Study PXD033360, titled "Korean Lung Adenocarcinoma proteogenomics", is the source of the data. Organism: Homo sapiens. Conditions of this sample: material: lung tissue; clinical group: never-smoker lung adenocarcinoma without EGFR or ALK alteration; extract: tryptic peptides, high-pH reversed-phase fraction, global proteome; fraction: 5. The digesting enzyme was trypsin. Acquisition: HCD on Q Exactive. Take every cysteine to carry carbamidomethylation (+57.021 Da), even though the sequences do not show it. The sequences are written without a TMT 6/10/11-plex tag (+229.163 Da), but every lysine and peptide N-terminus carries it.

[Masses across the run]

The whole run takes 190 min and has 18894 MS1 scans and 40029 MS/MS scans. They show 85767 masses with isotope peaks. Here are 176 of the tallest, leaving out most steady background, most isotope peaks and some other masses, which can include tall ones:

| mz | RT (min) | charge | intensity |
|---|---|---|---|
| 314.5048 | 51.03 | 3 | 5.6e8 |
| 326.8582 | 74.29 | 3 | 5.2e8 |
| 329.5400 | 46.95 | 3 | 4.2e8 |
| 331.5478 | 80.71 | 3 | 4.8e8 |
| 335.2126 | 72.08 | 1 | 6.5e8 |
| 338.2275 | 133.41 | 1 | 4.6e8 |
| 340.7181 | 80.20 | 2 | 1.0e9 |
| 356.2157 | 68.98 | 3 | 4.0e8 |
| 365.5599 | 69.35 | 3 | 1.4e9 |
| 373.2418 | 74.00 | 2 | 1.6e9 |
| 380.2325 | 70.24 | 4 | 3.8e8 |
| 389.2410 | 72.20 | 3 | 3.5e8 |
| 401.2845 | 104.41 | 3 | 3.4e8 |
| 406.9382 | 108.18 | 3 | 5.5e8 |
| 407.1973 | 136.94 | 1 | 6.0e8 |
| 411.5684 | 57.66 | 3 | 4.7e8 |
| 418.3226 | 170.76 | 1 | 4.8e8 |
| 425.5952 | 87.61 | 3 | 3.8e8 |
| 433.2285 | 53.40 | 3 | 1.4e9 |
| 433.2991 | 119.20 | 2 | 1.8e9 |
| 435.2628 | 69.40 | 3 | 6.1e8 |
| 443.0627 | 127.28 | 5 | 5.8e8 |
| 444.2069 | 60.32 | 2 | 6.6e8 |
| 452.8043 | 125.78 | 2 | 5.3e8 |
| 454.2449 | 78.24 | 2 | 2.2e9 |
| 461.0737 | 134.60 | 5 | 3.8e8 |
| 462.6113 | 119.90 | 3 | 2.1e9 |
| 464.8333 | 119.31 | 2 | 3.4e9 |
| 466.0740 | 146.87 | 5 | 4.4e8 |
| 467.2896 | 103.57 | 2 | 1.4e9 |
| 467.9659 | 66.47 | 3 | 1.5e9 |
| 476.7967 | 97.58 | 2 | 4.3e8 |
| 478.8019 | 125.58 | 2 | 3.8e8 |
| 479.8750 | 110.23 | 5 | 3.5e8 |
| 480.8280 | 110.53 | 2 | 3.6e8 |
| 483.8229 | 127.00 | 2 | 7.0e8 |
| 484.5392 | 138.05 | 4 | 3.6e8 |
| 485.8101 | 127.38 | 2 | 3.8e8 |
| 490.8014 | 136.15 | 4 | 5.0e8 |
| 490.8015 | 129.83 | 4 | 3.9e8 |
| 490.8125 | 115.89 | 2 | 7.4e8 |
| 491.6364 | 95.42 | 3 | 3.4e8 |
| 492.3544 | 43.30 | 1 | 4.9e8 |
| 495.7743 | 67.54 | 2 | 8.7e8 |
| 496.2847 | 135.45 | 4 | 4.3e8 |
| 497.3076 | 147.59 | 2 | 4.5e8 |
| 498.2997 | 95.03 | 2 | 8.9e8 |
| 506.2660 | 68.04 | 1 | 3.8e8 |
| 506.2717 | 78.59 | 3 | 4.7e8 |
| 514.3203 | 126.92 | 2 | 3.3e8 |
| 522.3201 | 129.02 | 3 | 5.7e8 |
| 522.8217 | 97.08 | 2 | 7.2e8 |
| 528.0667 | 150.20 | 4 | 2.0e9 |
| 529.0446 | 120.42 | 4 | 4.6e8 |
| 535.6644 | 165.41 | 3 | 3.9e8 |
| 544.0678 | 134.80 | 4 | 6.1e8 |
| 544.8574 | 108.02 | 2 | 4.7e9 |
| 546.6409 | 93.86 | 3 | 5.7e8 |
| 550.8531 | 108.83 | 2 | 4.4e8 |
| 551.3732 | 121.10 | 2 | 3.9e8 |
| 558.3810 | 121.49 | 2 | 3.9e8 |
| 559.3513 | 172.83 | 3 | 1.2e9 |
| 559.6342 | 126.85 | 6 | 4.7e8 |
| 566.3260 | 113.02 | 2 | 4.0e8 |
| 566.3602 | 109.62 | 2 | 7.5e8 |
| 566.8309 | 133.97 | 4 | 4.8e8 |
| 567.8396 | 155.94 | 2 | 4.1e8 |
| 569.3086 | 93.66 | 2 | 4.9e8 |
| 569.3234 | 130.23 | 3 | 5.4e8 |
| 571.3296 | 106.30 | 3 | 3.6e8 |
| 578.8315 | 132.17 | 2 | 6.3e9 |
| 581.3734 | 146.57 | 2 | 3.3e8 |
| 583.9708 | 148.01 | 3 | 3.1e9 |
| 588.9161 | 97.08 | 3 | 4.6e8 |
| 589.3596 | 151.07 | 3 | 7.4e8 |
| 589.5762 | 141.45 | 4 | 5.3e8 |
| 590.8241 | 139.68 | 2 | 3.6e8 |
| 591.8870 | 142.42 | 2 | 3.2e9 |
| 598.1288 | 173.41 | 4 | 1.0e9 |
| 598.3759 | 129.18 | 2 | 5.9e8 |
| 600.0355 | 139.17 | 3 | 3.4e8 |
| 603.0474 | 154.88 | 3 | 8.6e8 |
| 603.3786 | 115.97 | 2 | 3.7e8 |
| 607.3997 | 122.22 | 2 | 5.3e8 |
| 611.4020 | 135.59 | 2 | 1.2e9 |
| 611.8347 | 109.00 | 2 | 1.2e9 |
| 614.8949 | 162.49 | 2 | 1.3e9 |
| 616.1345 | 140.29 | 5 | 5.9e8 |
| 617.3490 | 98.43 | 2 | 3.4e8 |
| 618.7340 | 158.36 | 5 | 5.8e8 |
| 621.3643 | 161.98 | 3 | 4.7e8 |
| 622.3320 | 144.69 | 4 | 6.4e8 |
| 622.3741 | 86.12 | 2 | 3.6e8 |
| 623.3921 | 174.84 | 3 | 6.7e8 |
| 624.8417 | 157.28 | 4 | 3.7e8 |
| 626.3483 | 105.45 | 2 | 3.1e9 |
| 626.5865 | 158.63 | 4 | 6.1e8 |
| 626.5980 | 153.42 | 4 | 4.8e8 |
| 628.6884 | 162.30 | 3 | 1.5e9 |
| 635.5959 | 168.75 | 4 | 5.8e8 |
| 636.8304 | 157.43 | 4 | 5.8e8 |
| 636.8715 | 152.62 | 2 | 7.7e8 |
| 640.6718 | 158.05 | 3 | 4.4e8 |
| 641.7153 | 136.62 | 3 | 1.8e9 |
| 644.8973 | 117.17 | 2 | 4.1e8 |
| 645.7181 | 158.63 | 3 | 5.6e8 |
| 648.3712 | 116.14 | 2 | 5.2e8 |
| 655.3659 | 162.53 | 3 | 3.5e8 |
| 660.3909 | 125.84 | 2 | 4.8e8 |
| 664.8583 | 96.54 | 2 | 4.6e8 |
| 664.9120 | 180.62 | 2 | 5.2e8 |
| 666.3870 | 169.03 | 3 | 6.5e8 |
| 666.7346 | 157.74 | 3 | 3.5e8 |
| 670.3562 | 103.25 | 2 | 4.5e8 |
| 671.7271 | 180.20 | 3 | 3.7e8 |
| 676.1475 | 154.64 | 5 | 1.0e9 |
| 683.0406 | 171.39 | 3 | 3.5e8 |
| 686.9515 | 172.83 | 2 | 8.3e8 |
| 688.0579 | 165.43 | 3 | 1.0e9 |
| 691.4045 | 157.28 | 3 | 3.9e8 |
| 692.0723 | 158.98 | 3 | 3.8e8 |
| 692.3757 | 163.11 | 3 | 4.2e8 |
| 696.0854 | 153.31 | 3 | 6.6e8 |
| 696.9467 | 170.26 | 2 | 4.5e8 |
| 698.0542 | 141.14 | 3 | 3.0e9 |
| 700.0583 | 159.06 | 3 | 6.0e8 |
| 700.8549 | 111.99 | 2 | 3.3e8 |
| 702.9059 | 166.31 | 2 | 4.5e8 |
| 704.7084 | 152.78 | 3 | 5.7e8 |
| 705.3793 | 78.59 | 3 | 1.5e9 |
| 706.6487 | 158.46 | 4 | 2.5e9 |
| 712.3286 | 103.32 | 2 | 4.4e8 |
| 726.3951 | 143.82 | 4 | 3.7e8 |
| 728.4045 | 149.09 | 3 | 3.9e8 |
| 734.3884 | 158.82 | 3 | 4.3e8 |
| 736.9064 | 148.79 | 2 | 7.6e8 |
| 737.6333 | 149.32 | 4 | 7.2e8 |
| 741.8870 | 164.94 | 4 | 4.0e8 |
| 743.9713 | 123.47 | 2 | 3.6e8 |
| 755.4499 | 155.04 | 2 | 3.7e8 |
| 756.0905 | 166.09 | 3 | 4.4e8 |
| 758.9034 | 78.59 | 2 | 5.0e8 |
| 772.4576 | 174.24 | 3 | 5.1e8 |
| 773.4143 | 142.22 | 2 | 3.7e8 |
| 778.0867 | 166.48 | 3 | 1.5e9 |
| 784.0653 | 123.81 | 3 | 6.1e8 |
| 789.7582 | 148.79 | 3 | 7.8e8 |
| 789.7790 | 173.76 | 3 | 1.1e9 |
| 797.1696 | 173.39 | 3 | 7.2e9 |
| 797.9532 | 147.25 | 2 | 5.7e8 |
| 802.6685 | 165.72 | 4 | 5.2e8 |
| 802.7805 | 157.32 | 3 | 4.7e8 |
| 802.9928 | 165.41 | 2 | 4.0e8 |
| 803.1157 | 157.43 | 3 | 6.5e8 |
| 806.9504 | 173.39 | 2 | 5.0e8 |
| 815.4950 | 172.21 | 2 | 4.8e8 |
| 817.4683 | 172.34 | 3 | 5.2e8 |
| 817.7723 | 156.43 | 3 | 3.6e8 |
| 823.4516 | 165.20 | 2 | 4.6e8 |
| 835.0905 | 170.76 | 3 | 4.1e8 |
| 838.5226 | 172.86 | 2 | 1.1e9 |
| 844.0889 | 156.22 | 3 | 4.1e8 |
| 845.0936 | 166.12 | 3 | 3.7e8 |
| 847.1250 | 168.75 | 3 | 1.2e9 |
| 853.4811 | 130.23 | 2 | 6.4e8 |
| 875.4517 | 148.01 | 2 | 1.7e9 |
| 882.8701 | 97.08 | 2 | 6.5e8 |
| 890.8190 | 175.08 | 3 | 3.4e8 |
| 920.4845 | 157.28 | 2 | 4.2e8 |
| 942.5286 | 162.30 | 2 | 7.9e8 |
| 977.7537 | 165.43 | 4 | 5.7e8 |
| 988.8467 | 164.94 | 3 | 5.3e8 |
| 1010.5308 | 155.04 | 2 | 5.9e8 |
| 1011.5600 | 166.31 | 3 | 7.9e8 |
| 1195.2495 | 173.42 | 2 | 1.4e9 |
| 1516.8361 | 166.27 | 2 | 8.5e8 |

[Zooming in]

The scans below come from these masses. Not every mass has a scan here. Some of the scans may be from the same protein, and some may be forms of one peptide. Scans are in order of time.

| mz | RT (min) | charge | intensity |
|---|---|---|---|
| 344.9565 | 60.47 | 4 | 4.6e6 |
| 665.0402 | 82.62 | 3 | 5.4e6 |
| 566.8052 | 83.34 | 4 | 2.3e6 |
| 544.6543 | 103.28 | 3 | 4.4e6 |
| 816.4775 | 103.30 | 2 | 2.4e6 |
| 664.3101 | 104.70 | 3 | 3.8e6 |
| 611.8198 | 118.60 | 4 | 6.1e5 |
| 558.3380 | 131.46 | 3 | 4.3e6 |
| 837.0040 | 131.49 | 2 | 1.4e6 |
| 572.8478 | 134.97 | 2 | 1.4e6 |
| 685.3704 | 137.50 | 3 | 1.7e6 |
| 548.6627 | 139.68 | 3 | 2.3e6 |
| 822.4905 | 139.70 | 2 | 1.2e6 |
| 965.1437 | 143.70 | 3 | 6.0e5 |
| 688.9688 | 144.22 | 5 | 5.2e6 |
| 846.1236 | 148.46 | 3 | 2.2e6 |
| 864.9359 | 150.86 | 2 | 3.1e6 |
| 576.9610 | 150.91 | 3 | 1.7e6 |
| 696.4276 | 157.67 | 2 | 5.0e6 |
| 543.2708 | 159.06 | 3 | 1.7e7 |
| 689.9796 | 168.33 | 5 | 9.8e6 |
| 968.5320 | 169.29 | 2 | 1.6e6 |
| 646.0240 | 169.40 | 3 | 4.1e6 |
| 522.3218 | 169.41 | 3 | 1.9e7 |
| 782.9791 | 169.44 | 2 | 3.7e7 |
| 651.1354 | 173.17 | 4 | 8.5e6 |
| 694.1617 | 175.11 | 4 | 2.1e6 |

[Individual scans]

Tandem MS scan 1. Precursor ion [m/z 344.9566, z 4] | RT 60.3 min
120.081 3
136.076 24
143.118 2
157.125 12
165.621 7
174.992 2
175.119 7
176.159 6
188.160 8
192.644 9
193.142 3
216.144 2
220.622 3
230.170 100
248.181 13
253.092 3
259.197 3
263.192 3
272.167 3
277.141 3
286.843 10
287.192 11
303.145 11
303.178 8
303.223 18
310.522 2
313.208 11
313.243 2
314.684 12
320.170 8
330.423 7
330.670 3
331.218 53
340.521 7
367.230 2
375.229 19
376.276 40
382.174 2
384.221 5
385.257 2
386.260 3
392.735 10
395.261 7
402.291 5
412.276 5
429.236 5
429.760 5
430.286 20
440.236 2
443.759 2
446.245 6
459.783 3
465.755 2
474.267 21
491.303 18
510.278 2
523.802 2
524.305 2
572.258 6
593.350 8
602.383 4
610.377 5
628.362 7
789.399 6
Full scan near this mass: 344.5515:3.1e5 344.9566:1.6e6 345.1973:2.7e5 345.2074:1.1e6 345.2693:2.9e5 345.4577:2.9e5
Putative peptide: TVYRHDK [0.99]
From: Ras-related protein Rab-3D (RAB3D, O95716)
Matched peaks:
376.276: y1 +K
491.303: y2 +D
628.362: y3 +H
314.684: y3++
392.735: y4++ +R
474.267: y5++ +Y
523.802: y6++ +V
331.218: b1 +T
430.286: b2 +V
593.350: b3 +Y
375.229: b4++ +R
443.759: b5++ +H
384.221: y4-NH3++
465.755: y5-NH3++
412.276: b2-H2O
303.223: a1
402.291: a2
253.092: int HD
320.170: int YR
572.258: int YRHD
136.076: Y immonium
230.170: intact tag
524.305: y6++ isotope

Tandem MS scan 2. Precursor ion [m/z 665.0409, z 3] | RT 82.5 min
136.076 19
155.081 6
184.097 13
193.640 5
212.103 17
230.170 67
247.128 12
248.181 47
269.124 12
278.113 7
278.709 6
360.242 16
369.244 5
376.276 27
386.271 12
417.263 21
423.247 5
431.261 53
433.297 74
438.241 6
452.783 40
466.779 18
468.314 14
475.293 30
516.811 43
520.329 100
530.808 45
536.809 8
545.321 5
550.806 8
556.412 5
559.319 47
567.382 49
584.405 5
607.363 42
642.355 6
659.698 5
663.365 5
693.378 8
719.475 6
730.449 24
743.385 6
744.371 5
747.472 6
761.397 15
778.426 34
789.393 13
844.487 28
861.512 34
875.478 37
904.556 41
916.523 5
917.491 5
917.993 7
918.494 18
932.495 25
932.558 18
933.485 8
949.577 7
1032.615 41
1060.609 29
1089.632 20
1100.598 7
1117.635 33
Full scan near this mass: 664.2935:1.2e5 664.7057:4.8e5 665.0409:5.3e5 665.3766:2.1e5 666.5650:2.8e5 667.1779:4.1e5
Putative peptide: RVVYNAQGPNGSSGK picked at isotope +1 [0.99]
From: Ras-related protein Rab-27B (RAB27B, O00194)
Matched peaks:
376.276: y1 +K
433.297: y2 +G
520.329: y3 +S
607.363: y4 +S
778.426: y6 +NG
875.478: y7 +P
438.241: y7++
932.495: y8 +G
386.271: b1 +R
193.640: b1++
584.405: b3 +VV
747.472: b4 +Y
861.512: b5 +N
431.261: b5++
932.558: b6 +A
466.779: b6++
1060.609: b7 +Q
530.808: b7++
1117.635: b8 +G
559.319: b8++
693.378: b11++ +PNG
761.397: y6-NH3
468.314: b2-NH3
567.382: b3-NH3
730.449: b4-NH3
844.487: b5-NH3
1100.598: b8-NH3
550.806: b8-NH3++
556.412: a3
719.475: a4
904.556: a6
1032.615: a7
1089.632: a8
155.081: int GP
212.103: int PN
269.124: int GPN
278.113: int YN
136.076: Y immonium
230.170: intact tag

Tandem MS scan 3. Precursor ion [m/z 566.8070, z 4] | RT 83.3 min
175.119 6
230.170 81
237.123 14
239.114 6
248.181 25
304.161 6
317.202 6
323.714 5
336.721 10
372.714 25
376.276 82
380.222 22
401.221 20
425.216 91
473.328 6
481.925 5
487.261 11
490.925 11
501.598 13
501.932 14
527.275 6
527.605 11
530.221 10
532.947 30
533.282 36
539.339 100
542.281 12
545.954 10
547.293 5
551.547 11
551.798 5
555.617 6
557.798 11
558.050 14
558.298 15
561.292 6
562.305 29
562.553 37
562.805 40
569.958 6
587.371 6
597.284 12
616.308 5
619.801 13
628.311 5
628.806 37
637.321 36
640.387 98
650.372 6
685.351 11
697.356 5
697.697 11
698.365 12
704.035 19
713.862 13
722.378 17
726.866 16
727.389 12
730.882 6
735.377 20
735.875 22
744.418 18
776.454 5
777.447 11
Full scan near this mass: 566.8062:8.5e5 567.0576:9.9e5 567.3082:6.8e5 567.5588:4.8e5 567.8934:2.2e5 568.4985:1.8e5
Putative peptide: SVGRDEREDITHTYK [0.99]
From: Protein-glutamine gamma-glutamyltransferase 2 (TGM2, P21980)
Matched peaks:
376.276: y1 +K
539.339: y2 +Y
640.387: y3 +T
777.447: y4 +H
317.202: b1 +S
744.418: b5
372.714: b5++
637.321: b9++
425.216: b9+++
542.281: b12+++ +ITH
380.222: y4-H2O++
727.389: b5-NH3
628.311: b9-H2O++
628.806: b9-NH3++
685.351: b10-NH3++
735.377: b11-H2O++
735.875: b11-NH3++
562.305: prec-H2O++++
562.553: prec-NH3++++
239.114: int TH
530.221: int DERE
230.170: intact tag
562.805: prec-NH3++++ isotope

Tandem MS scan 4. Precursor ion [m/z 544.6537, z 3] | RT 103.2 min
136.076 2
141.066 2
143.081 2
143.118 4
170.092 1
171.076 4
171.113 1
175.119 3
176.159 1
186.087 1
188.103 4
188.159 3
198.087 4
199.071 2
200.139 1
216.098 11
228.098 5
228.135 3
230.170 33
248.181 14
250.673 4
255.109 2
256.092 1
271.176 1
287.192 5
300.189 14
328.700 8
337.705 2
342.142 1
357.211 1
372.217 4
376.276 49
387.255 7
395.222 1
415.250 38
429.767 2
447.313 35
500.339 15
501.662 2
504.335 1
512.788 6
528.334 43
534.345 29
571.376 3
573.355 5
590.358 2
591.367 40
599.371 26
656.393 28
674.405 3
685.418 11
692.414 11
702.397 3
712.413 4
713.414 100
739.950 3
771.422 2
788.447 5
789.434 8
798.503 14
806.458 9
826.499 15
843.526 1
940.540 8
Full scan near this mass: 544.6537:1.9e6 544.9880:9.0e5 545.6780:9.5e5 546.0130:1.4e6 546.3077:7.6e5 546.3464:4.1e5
Putative peptide: GQIAGGINTGSAK [0.99]
From: Fibronectin type-III domain-containing protein 3A (FNDC3A, Q9Y2H6)
Matched peaks:
376.276: y1 +K
447.313: y2 +A
534.345: y3 +S
591.367: y4 +G
692.414: y5 +T
806.458: y6 +N
287.192: b1 +G
415.250: b2 +Q
528.334: b3 +I
599.371: b4 +A
656.393: b5 +G
713.414: b6 +G
826.499: b7 +I
940.540: b8 +N
573.355: y4-H2O
674.405: y5-H2O
337.705: y5-H2O++
788.447: y6-H2O
789.434: y6-NH3
395.222: y6-NH3++
387.255: a2
500.339: a3
571.376: a4
685.418: a6
798.503: a7
143.118: int GI-CO
171.113: int GI
186.087: int AGG
188.103: int NT-CO
198.087: int NT-H2O
200.139: int IN-CO
216.098: int NT
228.135: int IN
230.170: intact tag

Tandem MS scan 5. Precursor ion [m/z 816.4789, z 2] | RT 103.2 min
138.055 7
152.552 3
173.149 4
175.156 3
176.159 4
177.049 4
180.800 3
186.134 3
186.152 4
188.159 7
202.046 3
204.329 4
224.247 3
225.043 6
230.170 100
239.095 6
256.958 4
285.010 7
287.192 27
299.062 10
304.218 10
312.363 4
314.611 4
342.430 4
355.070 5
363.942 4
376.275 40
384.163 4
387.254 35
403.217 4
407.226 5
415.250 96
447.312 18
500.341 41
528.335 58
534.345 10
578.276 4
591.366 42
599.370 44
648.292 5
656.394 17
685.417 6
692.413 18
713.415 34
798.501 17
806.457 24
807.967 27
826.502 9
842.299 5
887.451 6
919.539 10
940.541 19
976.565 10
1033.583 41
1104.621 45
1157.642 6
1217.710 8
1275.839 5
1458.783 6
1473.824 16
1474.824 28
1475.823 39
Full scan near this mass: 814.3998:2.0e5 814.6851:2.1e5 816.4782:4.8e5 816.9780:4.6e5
The same neutral mass as scan 4, at another charge and at about the same time. Shared peaks include scan 4's b7, b8, y1, y2, y3, y4, y5 and y6.
Putative peptide: GQIAGGINTGSAK [0.99]
From: Fibronectin type-III domain-containing protein 3A (FNDC3A, Q9Y2H6)
Matched peaks:
376.275: y1 +K
447.312: y2 +A
534.345: y3 +S
591.366: y4 +G
692.413: y5 +T
806.457: y6 +N
919.539: y7 +I
976.565: y8 +G
1033.583: y9 +G
1104.621: y10 +A
1217.710: y11 +I
287.192: b1 +G
415.250: b2 +Q
528.335: b3 +I
599.370: b4 +A
656.394: b5 +G
713.415: b6 +G
826.502: b7 +I
940.541: b8 +N
387.254: a2
500.341: a3
685.417: a6
798.501: a7
807.967: prec-NH3++
230.170: intact tag

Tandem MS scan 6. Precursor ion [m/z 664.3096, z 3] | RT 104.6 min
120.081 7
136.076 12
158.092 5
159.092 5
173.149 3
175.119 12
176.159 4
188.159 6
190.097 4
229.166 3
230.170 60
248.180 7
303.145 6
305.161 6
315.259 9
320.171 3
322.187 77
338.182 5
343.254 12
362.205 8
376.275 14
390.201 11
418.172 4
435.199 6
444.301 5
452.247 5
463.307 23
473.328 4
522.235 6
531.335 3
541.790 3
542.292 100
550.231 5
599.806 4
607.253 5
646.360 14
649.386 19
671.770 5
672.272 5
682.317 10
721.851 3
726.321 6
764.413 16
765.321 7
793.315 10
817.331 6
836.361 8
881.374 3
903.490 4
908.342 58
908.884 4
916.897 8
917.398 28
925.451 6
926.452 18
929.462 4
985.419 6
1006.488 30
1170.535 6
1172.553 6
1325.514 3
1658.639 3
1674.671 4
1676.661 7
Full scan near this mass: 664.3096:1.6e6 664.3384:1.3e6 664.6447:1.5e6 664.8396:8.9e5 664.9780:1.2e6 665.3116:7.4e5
Putative peptide: CCGGEDYRDWSK [0.99]
From: Tetraspanin-15 (TSPAN15, O95858)
Matched peaks:
376.275: y1 +K
463.307: y2 +S
649.386: y3 +W
764.413: y4 +D
542.292: y6++ +YR
599.806: y7++ +D
390.201: b1 +C
550.231: b2 +C
607.253: b3 +G
793.315: b5 +GE
908.342: b6 +D
671.770: b9++ +YRD
903.490: y5-NH3
452.247: y5-NH3++
1325.514: b9-NH3
362.205: a1
522.235: a2
765.321: a5
320.171: int YR
435.199: int DYR
136.076: Y immonium
159.092: W immonium
230.170: intact tag
672.272: b9++ isotope

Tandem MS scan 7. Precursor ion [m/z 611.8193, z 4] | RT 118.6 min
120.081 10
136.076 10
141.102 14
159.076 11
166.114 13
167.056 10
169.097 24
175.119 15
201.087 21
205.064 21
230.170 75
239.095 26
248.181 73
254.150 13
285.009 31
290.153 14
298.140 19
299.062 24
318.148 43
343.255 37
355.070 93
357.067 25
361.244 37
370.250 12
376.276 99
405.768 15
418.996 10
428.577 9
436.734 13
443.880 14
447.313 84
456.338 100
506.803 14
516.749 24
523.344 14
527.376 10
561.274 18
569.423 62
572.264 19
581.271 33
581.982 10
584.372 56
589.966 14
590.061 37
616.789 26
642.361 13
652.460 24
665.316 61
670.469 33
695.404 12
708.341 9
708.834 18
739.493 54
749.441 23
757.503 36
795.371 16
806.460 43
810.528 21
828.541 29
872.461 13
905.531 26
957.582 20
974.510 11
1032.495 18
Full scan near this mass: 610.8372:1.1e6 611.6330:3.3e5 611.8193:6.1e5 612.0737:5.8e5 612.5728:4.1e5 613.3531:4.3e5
Putative peptide: LIITSAEASPAECCQHAK [0.99]
From: GTPase-activating protein and VPS9 domain-containing protein 1 (GAPVD1, Q14C86)
Matched peaks:
376.276: y1 +K
447.313: y2 +A
584.372: y3 +H
872.461: y5 +CQ
436.734: y5++
1032.495: y6 +C
516.749: y6++
581.271: y7++ +E
616.789: y8++ +A
665.316: y9++ +P
443.880: y9+++
708.834: y10++ +S
343.255: b1 +L
456.338: b2 +I
569.423: b3 +I
670.469: b4 +T
757.503: b5 +S
828.541: b6 +A
957.582: b7 +E
695.404: y4-NH3
572.264: y7-H2O++
652.460: b4-H2O
739.493: b5-H2O
810.528: b6-H2O
141.102: int PA-CO
159.076: int SA
169.097: int PA
201.087: int AE
298.140: int PAE
230.170: intact tag

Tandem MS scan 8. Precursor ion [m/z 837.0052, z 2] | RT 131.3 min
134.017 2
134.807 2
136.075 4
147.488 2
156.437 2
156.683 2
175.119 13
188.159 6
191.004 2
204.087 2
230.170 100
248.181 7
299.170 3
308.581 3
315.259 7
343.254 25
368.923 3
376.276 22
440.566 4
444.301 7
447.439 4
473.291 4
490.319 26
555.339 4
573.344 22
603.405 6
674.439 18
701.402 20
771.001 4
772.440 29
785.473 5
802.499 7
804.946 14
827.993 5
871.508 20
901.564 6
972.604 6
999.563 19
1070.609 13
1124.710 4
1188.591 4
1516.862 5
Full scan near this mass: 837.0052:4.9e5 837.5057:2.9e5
Putative peptide: LTEQAVQAINK [0.99]
From: Serine/threonine-protein phosphatase CPPED1 (CPPED1, Q9BRF8)
Matched peaks:
376.276: y1 +K
490.319: y2 +N
603.405: y3 +I
674.439: y4 +A
802.499: y5 +Q
901.564: y6 +V
972.604: y7 +A
343.254: b1 +L
444.301: b2 +T
573.344: b3 +E
701.402: b4 +Q
772.440: b5 +A
871.508: b6 +V
999.563: b7 +Q
1070.609: b8 +A
473.291: y2-NH3
785.473: y5-NH3
555.339: b3-H2O
315.259: a1
827.993: prec-H2O++
299.170: int QAV
230.170: intact tag

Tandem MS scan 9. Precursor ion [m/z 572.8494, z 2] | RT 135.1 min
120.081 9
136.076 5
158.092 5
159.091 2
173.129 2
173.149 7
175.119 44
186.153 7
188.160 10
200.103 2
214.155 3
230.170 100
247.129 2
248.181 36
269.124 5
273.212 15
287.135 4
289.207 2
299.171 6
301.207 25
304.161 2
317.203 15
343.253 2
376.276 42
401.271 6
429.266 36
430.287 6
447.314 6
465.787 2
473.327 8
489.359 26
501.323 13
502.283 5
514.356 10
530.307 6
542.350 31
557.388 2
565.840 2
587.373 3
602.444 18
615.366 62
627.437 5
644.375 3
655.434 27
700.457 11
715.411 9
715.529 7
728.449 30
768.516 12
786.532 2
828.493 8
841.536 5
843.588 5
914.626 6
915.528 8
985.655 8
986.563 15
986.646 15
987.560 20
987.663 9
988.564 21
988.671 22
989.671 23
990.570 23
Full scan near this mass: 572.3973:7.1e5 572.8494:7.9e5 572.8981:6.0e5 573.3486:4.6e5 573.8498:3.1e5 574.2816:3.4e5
Putative peptide: SIANLIER [0.99]
From: DNA-directed RNA polymerase III subunit RPC3 (POLR3C, Q9BUI4)
Matched peaks:
175.119: y1 +R
304.161: y2 +E
644.375: y5 +NLI
715.411: y6 +A
828.493: y7 +I
317.203: b1 +S
430.287: b2 +I
501.323: b3 +A
615.366: b4 +N
728.449: b5 +L
841.536: b6 +I
158.092: y1-NH3
287.135: y2-NH3
289.207: a1
473.327: a3
587.373: a4
700.457: a5
299.171: int IAN
230.170: intact tag

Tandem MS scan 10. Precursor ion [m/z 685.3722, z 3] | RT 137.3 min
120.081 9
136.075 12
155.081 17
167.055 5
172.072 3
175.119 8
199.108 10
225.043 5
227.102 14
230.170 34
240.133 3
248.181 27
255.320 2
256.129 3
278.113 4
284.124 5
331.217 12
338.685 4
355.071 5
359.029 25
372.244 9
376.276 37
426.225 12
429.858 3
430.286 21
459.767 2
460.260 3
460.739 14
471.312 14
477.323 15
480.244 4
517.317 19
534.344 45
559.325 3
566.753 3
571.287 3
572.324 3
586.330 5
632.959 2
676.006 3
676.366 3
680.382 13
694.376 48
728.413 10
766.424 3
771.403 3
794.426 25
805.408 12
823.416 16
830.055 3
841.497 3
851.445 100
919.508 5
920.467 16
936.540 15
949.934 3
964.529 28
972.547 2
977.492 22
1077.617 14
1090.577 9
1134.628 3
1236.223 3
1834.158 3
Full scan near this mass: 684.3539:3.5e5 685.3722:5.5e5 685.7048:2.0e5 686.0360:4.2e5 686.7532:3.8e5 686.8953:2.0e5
Putative peptide: TVSYNGILGPECGTK [0.99]
From: Protein-glutamine gamma-glutamyltransferase 2 (TGM2, P21980)
Matched peaks:
376.276: y1 +K
477.323: y2 +T
534.344: y3 +G
694.376: y4 +C
823.416: y5 +E
920.467: y6 +P
460.739: y6++
977.492: y7 +G
1090.577: y8 +L
331.217: b1 +T
430.286: b2 +V
517.317: b3 +S
680.382: b4 +Y
794.426: b5 +N
851.445: b6 +G
964.529: b7 +I
1077.617: b8 +L
1134.628: b9 +G
676.366: y4-H2O
338.685: y4-H2O++
805.408: y5-H2O
480.244: y7-H2O++
766.424: a5
936.540: a7
155.081: int GP
172.072: int NG
199.108: int PE-CO
227.102: int PE
278.113: int YN
284.124: int GPE
136.075: Y immonium
230.170: intact tag

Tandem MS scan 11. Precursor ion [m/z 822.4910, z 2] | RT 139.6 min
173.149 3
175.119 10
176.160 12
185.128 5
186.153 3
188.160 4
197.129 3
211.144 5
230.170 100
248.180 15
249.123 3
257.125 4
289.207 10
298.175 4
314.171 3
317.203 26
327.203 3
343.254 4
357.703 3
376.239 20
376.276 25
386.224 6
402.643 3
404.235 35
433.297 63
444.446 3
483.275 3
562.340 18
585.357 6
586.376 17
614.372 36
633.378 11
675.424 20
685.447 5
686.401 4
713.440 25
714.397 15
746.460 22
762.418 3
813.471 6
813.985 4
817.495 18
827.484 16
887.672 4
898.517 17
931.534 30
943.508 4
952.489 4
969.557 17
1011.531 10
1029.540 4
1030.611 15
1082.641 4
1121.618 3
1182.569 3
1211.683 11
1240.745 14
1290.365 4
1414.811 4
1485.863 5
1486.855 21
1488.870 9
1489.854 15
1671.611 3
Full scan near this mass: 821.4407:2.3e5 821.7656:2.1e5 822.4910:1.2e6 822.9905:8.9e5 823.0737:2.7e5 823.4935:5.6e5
Putative peptide: SSPLVNAALEGK [0.99]
From: von Willebrand factor A domain-containing protein 8 (VWA8, A3KMH1)
Matched peaks:
376.276: y1 +K
433.297: y2 +G
562.340: y3 +E
675.424: y4 +L
746.460: y5 +A
817.495: y6 +A
931.534: y7 +N
1030.611: y8 +V
1240.745: y10 +PL
317.203: b1 +S
404.235: b2 +S
614.372: b4 +PL
713.440: b5 +V
827.484: b6 +N
898.517: b7 +A
969.557: b8 +A
1082.641: b9 +L
1211.683: b10 +E
386.224: b2-H2O
483.275: b3-H2O
289.207: a1
376.239: a2
586.376: a4
685.447: a5
813.985: prec-NH3++
185.128: int AL
211.144: int PL
257.125: int NAA
298.175: int SPL
314.171: int ALE
327.203: int LVN
230.170: intact tag

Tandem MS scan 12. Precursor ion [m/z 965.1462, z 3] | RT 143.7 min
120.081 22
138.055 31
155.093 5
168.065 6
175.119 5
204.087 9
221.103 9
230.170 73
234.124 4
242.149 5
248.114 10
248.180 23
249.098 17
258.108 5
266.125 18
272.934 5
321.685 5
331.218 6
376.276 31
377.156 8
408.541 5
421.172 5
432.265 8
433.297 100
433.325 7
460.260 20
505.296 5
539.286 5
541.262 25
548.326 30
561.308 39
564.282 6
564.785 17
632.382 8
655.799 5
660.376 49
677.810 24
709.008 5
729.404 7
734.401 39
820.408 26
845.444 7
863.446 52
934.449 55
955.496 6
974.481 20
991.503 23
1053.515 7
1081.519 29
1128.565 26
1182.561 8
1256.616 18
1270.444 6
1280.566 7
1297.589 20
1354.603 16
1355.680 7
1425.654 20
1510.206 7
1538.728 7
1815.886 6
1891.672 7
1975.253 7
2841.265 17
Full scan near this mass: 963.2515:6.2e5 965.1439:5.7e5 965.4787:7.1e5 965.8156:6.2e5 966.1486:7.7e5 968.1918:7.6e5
Putative peptide: TQ(+0.98)TVCNFTDGALVQHQEWDGK [0.99]
From: Fatty acid-binding protein 5 (FABP5, Q01469) (or a close relative)
Matched peaks:
376.276: y1 +K
433.297: y2 +G
548.326: y3 +D
734.401: y4 +W
863.446: y5 +E
991.503: y6 +Q
1128.565: y7 +H
564.785: y7++
1256.616: y8 +Q
1355.680: y9 +V
331.218: b1 +T
460.260: b2 +Q(+0.98)
561.308: b3 +T
660.376: b4 +V
820.408: b5 +C
934.449: b6 +N
1081.519: b7 +F
1182.561: b8 +T
1297.589: b9 +D
1354.603: b10 +G
1425.654: b11 +A
1538.728: b12 +L
845.444: y5-H2O
974.481: y6-NH3
1280.566: b9-NH3
432.265: a2
632.382: a4
242.149: int GAL
258.108: int QE
266.125: int QH
421.172: int FTDG
120.081: F immonium
230.170: intact tag

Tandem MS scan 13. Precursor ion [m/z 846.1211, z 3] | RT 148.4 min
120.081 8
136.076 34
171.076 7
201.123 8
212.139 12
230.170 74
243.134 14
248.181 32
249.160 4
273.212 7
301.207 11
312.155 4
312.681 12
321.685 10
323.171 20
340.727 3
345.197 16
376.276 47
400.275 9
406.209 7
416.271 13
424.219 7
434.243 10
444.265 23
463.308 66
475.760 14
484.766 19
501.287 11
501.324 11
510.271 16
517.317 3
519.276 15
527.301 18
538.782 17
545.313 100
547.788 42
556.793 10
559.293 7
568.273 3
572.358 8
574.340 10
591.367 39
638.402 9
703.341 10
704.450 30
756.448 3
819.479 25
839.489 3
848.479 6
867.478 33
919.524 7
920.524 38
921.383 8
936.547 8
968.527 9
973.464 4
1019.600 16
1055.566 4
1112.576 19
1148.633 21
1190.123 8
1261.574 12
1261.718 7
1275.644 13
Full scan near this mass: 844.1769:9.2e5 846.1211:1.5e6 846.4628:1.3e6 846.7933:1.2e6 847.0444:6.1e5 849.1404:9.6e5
Putative peptide: DVTPPQTSGYIEVTDLQSK [0.99]
From: von Willebrand factor A domain-containing protein 8 (VWA8, A3KMH1)
Matched peaks:
376.276: y1 +K
463.308: y2 +S
591.367: y3 +Q
704.450: y4 +L
819.479: y5 +D
920.524: y6 +T
1019.600: y7 +V
1148.633: y8 +E
1261.718: y9 +I
345.197: b1 +D
444.265: b2 +V
545.313: b3 +T
867.478: b6 +PPQ
968.527: b7 +T
1055.566: b8 +S
1112.576: b9 +G
1275.644: b10 +Y
574.340: y3-NH3
527.301: b3-H2O
416.271: a2
517.317: a3
201.123: int VT
243.134: int IE
323.171: int PPQ
424.219: int TPPQ
568.273: int PPQTSG
136.076: Y immonium
230.170: intact tag

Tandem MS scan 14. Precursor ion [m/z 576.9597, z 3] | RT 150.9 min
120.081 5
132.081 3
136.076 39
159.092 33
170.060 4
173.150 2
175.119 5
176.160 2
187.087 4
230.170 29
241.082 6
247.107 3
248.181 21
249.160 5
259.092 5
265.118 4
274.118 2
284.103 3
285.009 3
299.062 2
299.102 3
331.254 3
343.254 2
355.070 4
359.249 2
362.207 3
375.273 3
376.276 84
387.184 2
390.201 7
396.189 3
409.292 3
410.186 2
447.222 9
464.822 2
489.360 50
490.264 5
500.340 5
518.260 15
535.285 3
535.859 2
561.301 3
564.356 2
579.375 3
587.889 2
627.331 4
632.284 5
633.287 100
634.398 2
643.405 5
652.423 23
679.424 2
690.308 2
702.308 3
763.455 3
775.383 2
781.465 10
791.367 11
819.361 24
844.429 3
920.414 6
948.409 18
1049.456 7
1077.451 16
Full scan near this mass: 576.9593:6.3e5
Putative peptide: CGADWEEYIK [0.99]
From: Damage-control phosphatase ARMT1 (ARMT1, Q9H993)
Matched peaks:
376.276: y1 +K
489.360: y2 +I
652.423: y3 +Y
781.465: y4 +E
390.201: b1 +C
447.222: b2 +G
518.260: b3 +A
633.287: b4 +D
819.361: b5 +W
948.409: b6 +E
1077.451: b7 +E
359.249: y1-NH3
763.455: y4-H2O
362.207: a1
490.264: a3
791.367: a5
920.414: a6
1049.456: a7
241.082: int EE-H2O
259.092: int EE
136.076: Y immonium
159.092: W immonium
230.170: intact tag

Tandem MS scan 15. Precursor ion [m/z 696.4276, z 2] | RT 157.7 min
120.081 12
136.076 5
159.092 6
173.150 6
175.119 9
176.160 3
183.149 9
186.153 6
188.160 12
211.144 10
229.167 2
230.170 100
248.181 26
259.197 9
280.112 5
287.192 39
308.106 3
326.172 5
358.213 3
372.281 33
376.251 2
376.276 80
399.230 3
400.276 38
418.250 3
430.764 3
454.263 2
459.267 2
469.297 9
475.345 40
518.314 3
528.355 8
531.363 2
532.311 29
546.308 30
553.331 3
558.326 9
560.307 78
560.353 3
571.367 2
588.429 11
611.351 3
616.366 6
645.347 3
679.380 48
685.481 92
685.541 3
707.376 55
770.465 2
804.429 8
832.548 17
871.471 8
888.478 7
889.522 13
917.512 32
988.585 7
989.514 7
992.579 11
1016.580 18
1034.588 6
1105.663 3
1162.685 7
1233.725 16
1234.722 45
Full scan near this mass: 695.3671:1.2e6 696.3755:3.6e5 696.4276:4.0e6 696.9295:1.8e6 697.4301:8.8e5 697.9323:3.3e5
Putative peptide: GLCFPLVK [0.99]
From: Adenosine 3'-phospho 5'-phosphosulfate transporter 1 (SLC35B2, Q8TB61)
Matched peaks:
376.276: y1 +K
475.345: y2 +V
588.429: y3 +L
685.481: y4 +P
832.548: y5 +F
992.579: y6 +C
1105.663: y7 +L
553.331: y7++
287.192: b1 +G
400.276: b2 +L
560.307: b3 +C
707.376: b4 +F
804.429: b5 +P
917.512: b6 +L
1016.580: b7 +V
259.197: a1
372.281: a2
532.311: a3
679.380: a4
889.522: a6
988.585: a7
183.149: int PL-CO
211.144: int PL
280.112: int CF-CO
308.106: int CF
358.213: int FPL
120.081: F immonium
230.170: intact tag

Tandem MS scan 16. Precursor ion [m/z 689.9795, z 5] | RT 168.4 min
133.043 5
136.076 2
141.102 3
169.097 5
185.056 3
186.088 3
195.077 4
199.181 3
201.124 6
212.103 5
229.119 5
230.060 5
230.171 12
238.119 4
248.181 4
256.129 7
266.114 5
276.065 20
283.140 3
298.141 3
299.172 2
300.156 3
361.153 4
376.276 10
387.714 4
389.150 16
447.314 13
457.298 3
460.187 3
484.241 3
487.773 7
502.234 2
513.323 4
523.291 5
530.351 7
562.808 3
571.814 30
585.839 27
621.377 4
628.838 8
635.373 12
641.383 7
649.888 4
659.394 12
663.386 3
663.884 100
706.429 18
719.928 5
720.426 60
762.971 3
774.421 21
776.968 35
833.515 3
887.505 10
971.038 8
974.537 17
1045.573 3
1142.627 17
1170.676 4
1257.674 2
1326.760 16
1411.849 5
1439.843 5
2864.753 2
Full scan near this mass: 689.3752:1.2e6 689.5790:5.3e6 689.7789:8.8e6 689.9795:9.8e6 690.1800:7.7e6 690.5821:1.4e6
Putative peptide: LGRPTLSSEVGIIICDIANPASLDEM(+15.99)AK picked at isotope +1 [0.80]; alternatively LGRPTLSSEVGIIICDIANP(+15.99)ASLDEMAK picked at isotope +1 [0.10]
Too few site-determining ions to place the modification firmly.
From: Saccharopine dehydrogenase-like oxidoreductase (SCCPDH, Q8NBX0)
Matched peaks (first sequence):
376.276: y1 +K
447.314: y2 +A
1170.676: b9
585.839: b9++
635.373: b10++ +V
1326.760: b11 +G
663.884: b11++
1439.843: b12 +I
720.426: b12++
776.968: b13++ +I
833.515: b14++ +I
971.038: b16++ +CD
530.351: y3-CH4SO
659.394: y4-CH4SO
774.421: y5-CH4SO
887.505: y6-CH4SO
974.537: y7-CH4SO
1045.573: y8-CH4SO
1142.627: y9-CH4SO
1411.849: a12
141.102: int PA-CO
169.097: int PA
186.088: int AN
201.124: int LS
212.103: int NP
229.119: int EV
238.119: int PAS-H2O
256.129: int PAS
276.065: int CD
283.140: int ANP
299.172: int IAN
300.156: int DIA
389.150: int ICD
460.187: int CDIA
484.241: int PASLD
502.234: int IICD
133.043: C(cam) immonium
230.171: intact tag

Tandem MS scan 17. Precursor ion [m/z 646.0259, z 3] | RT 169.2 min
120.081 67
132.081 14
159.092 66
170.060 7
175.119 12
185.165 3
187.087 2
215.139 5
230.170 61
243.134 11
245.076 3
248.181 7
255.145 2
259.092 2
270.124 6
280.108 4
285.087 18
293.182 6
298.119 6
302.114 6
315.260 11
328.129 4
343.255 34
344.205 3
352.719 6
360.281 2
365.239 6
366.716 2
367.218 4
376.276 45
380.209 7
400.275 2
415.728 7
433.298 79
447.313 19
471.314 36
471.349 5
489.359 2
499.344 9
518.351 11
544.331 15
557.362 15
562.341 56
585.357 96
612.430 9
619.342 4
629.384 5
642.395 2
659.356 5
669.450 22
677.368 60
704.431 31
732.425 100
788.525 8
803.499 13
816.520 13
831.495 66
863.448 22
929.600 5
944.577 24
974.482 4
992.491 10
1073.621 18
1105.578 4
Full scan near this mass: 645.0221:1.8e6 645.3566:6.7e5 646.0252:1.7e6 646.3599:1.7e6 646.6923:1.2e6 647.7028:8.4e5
Putative peptide: IQNFVLEWDEGK [0.99]
From: Fibronectin type-III domain-containing protein 3A (FNDC3A, Q9Y2H6)
Matched peaks:
376.276: y1 +K
433.298: y2 +G
562.341: y3 +E
677.368: y4 +D
863.448: y5 +W
992.491: y6 +E
1105.578: y7 +L
343.255: b1 +I
471.314: b2 +Q
585.357: b3 +N
732.425: b4 +F
831.495: b5 +V
944.577: b6 +L
1073.621: b7 +E
544.331: y3-H2O
659.356: y4-H2O
974.482: y6-H2O
315.260: a1
557.362: a3
704.431: a4
803.499: a5
215.139: int LE-CO
243.134: int LE
245.076: int DE
302.114: int WD
120.081: F immonium
159.092: W immonium
230.170: intact tag

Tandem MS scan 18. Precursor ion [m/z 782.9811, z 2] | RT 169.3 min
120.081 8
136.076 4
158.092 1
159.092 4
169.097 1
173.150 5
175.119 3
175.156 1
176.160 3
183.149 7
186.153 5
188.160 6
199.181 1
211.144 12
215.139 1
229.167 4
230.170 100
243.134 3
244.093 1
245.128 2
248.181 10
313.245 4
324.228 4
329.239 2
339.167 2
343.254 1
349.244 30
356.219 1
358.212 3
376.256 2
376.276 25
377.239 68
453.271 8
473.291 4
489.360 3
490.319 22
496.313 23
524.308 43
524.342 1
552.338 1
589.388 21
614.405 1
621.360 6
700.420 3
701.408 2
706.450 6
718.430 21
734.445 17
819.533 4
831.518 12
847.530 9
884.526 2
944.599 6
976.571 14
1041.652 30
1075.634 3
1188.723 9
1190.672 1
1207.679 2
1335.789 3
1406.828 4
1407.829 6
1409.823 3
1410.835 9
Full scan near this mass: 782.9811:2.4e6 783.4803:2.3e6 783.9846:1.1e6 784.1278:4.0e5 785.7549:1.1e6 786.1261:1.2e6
Putative peptide: FFPLIEVNK [0.99]
From: Replication protein A 70 kDa DNA-binding subunit (RPA1, P27694)
Matched peaks:
376.276: y1 +K
490.319: y2 +N
589.388: y3 +V
718.430: y4 +E
831.518: y5 +I
944.599: y6 +L
1041.652: y7 +P
1188.723: y8 +F
377.239: b1 +F
524.308: b2 +F
621.360: b3 +P
734.445: b4 +L
847.530: b5 +I
976.571: b6 +E
1075.634: b7 +V
473.291: y2-NH3
700.420: y4-H2O
701.408: y4-NH3
349.244: a1
496.313: a2
706.450: a4
819.533: a5
183.149: int PL-CO
211.144: int PL
215.139: int IE-CO
243.134: int IE
245.128: int FP
324.228: int PLI
356.219: int LIE
358.212: int FPL
453.271: int PLIE
552.338: int PLIEV
120.081: F immonium
230.170: intact tag

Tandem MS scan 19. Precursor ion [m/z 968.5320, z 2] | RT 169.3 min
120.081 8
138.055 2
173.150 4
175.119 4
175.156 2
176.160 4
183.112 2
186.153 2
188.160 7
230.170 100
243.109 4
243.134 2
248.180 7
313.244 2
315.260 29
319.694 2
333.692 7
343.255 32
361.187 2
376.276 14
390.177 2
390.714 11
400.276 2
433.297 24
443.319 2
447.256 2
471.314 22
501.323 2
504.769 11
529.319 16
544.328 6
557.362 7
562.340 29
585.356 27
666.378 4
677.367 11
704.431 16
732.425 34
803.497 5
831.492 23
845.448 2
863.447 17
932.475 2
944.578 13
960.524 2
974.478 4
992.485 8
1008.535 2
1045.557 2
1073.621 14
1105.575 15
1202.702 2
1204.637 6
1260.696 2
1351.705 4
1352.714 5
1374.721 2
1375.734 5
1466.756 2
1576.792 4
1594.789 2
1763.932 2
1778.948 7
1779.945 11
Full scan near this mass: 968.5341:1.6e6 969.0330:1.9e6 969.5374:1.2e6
The same neutral mass as scan 17, in a different charge state and at about the same time. The peaks in common include that scan's b7, y1, y2, y3, y4, y5, y6 and y7.
Putative peptide: IQNFVLEWDEGK [0.99]
From: Fibronectin type-III domain-containing protein 3A (FNDC3A, Q9Y2H6)
Matched peaks:
376.276: y1 +K
433.297: y2 +G
562.340: y3 +E
677.367: y4 +D
863.447: y5 +W
992.485: y6 +E
1105.575: y7 +L
1204.637: y8 +V
1351.705: y9 +F
343.255: b1 +I
471.314: b2 +Q
585.356: b3 +N
732.425: b4 +F
831.492: b5 +V
944.578: b6 +L
1073.621: b7 +E
1374.721: b9 +WD
544.328: y3-H2O
974.478: y6-H2O
1576.792: y11-NH3
315.260: a1
443.319: a2
557.362: a3
704.431: a4
803.497: a5
243.109: int QN
243.134: int LE
361.187: int NFV
390.177: int QNF
120.081: F immonium
230.170: intact tag
1352.714: y9 isotope

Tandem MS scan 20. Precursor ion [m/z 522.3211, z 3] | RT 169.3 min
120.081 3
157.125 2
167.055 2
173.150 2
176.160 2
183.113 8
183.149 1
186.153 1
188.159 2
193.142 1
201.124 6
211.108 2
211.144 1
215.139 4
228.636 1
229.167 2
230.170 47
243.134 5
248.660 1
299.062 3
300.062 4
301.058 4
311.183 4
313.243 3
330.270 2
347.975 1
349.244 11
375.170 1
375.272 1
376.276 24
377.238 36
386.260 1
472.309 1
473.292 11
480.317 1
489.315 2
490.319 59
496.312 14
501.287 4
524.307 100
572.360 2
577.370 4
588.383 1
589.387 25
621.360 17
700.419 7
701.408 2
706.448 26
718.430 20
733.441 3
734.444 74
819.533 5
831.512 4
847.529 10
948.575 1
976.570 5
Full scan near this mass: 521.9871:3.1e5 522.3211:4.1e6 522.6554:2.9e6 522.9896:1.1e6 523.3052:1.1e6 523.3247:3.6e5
The same neutral mass as scan 18, in a different charge state and at about the same time. Shared peaks include that scan's b4, b5, b6, y1, y2, y3, y4 and y5.
Putative peptide: FFPLIEVNK [0.99]
From: Replication protein A 70 kDa DNA-binding subunit (RPA1, P27694)
Matched peaks:
376.276: y1 +K
490.319: y2 +N
589.387: y3 +V
718.430: y4 +E
831.512: y5 +I
377.238: b1 +F
524.307: b2 +F
621.360: b3 +P
734.444: b4 +L
847.529: b5 +I
976.570: b6 +E
472.309: y2-H2O
473.292: y2-NH3
572.360: y3-NH3
700.419: y4-H2O
701.408: y4-NH3
349.244: a1
496.312: a2
706.448: a4
819.533: a5
948.575: a6
183.149: int PL-CO
211.144: int PL
215.139: int IE-CO
243.134: int IE
120.081: F immonium
230.170: intact tag

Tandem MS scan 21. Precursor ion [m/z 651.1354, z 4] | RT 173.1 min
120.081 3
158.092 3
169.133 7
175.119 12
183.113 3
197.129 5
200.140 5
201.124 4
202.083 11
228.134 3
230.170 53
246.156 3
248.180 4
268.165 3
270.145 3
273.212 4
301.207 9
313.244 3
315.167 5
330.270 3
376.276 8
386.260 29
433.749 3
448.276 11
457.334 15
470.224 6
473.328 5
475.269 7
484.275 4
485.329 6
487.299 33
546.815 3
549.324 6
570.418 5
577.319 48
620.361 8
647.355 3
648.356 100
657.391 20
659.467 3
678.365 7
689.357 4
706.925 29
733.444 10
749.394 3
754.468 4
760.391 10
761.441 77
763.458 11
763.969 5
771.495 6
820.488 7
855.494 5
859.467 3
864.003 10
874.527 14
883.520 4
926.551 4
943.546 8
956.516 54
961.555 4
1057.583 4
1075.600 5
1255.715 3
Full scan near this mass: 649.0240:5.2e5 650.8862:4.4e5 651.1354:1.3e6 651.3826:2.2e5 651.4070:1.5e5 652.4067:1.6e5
Putative peptide: AFEALLSNIVKPVASDIQAR picked at isotope +1 [0.99]
From: Fibronectin type-III domain-containing protein 3A (FNDC3A, Q9Y2H6)
Matched peaks:
175.119: y1 +R
246.156: y2 +A
487.299: y4 +IQ
689.357: y6 +SD
760.391: y7 +A
859.467: y8 +V
956.516: y9 +P
657.391: y10++ +K
706.925: y11++ +V
820.488: y13++ +NI
864.003: y14++ +S
301.207: b1 +A
448.276: b2 +F
577.319: b3 +E
648.356: b4 +A
761.441: b5 +L
874.527: b6 +L
961.555: b7 +S
1075.600: b8 +N
158.092: y1-NH3
754.468: y12-H2O++
855.494: y14-NH3++
943.546: b7-H2O
1057.583: b8-H2O
273.212: a1
549.324: a3
620.361: a4
733.444: a5
169.133: int PV-CO
183.113: int LS-H2O
197.129: int PV
200.140: int NI-CO
201.124: int LS
202.083: int SN
228.134: int NI
268.165: int PVA
315.167: int LSN
457.334: int VK
470.224: int PVASD
570.418: int IVK
120.081: F immonium
230.170: intact tag

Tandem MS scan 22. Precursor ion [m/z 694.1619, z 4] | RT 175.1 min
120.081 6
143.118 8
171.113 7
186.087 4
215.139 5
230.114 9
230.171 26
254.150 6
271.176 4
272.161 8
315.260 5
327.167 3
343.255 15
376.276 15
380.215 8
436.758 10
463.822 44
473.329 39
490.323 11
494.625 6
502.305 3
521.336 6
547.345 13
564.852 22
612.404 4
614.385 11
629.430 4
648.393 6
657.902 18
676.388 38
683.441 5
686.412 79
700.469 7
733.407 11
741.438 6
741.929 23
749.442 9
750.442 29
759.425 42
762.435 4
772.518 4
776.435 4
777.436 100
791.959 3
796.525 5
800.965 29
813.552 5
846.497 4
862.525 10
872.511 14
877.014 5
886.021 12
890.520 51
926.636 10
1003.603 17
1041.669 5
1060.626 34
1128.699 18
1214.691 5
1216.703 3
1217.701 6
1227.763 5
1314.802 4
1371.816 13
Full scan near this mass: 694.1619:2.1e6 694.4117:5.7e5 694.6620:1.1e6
Putative peptide: LFGETILGLTQGSVSDLLARPK [0.99]
From: Homeobox protein cut-like 1 (CUX1, P39880)
Matched peaks:
376.276: y1 +K
473.329: y2 +P
629.430: y3 +R
700.469: y4 +A
813.552: y5 +L
926.636: y6 +L
463.822: y6++
1041.669: y7 +D
521.336: y7++
1128.699: y8 +S
564.852: y8++
1227.763: y9 +V
614.385: y9++
1314.802: y10 +S
657.902: y10++
1371.816: y11 +G
686.412: y11++
750.442: y12++ +Q
800.965: y13++ +T
886.021: y15++ +GL
343.255: b1 +L
490.323: b2 +F
547.345: b3 +G
676.388: b4 +E
777.436: b5 +T
890.520: b6 +I
1003.603: b7 +L
1060.626: b8 +G
612.404: y3-NH3
683.441: y4-NH3
796.525: y5-NH3
741.438: y12-H2O++
741.929: y12-NH3++
791.959: y13-H2O++
877.014: y15-H2O++
759.425: b5-H2O
872.511: b6-H2O
315.260: a1
648.393: a4
749.442: a5
862.525: a6
143.118: int LG-CO
171.113: int LG
186.087: int QG
215.139: int TI
230.114: int TQ
254.150: int GLT-H2O
272.161: int GLT
120.081: F immonium
230.171: intact tag

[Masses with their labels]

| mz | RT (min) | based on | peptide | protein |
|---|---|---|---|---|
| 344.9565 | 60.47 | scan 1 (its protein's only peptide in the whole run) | TVYRHDK | RAB3D (rests on one peptide) |
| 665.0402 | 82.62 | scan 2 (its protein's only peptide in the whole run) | RVVYNAQGPNGSSGK picked at isotope +1 | RAB27B (rests on one peptide) |
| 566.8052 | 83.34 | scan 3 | SVGRDEREDITHTYK | TGM2 |
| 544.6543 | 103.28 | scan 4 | GQIAGGINTGSAK | FNDC3A |
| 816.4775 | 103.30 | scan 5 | GQIAGGINTGSAK | FNDC3A |
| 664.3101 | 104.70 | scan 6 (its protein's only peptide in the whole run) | CCGGEDYRDWSK | TSPAN15 (rests on one peptide) |
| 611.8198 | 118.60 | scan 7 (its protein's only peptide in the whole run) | LIITSAEASPAECCQHAK | GAPVD1 (rests on one peptide) |
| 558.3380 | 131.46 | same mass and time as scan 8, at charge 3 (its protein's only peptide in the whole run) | LTEQAVQAINK | CPPED1 (rests on one peptide) |
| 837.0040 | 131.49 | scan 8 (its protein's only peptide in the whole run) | LTEQAVQAINK | CPPED1 (rests on one peptide) |
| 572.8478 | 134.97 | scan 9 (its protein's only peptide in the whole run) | SIANLIER | POLR3C (rests on one peptide) |
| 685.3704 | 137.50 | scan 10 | TVSYNGILGPECGTK | TGM2 |
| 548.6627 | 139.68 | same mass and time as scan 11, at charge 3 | SSPLVNAALEGK | VWA8 |
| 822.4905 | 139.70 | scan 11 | SSPLVNAALEGK | VWA8 |
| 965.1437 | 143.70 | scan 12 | TQ(+0.98)TVCNFTDGALVQHQEWDGK | FABP5 (or a close relative) |
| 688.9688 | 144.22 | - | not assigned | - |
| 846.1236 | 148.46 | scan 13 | DVTPPQTSGYIEVTDLQSK | VWA8 |
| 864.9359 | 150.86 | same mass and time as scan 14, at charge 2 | CGADWEEYIK | ARMT1 |
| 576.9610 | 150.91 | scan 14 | CGADWEEYIK | ARMT1 |
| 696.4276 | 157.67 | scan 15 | GLCFPLVK | SLC35B2 |
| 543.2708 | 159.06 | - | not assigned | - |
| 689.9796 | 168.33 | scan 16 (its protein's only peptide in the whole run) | LGRPTLSSEVGIIICDIANPASLDEM(+15.99)AK picked at isotope +1 (site uncertain) | SCCPDH (rests on one peptide) |
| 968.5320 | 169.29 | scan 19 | IQNFVLEWDEGK | FNDC3A |
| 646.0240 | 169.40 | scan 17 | IQNFVLEWDEGK | FNDC3A |
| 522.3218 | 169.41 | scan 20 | FFPLIEVNK | RPA1 |
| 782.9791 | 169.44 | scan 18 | FFPLIEVNK | RPA1 |
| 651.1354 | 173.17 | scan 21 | AFEALLSNIVKPVASDIQAR picked at isotope +1 | FNDC3A |
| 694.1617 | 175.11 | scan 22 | LFGETILGLTQGSVSDLLARPK | CUX1 |

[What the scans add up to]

- Scans 3 and 10: 2 peptides of Protein-glutamine gamma-glutamyltransferase 2 (TGM2, P21980). These scans cover residues 430-444 and 513-527 of its 687 residues.
- Scans 4, 5, 17, 19 and 21: 3 peptides of Fibronectin type-III domain-containing protein 3A (FNDC3A, Q9Y2H6). These scans cover residues 224-236, 261-280 and 401-412 of its 1198 residues.
- Scans 11 and 13: 2 peptides of von Willebrand factor A domain-containing protein 8 (VWA8, A3KMH1). These scans cover residues 498-509 and 1443-1461 of its 1905 residues.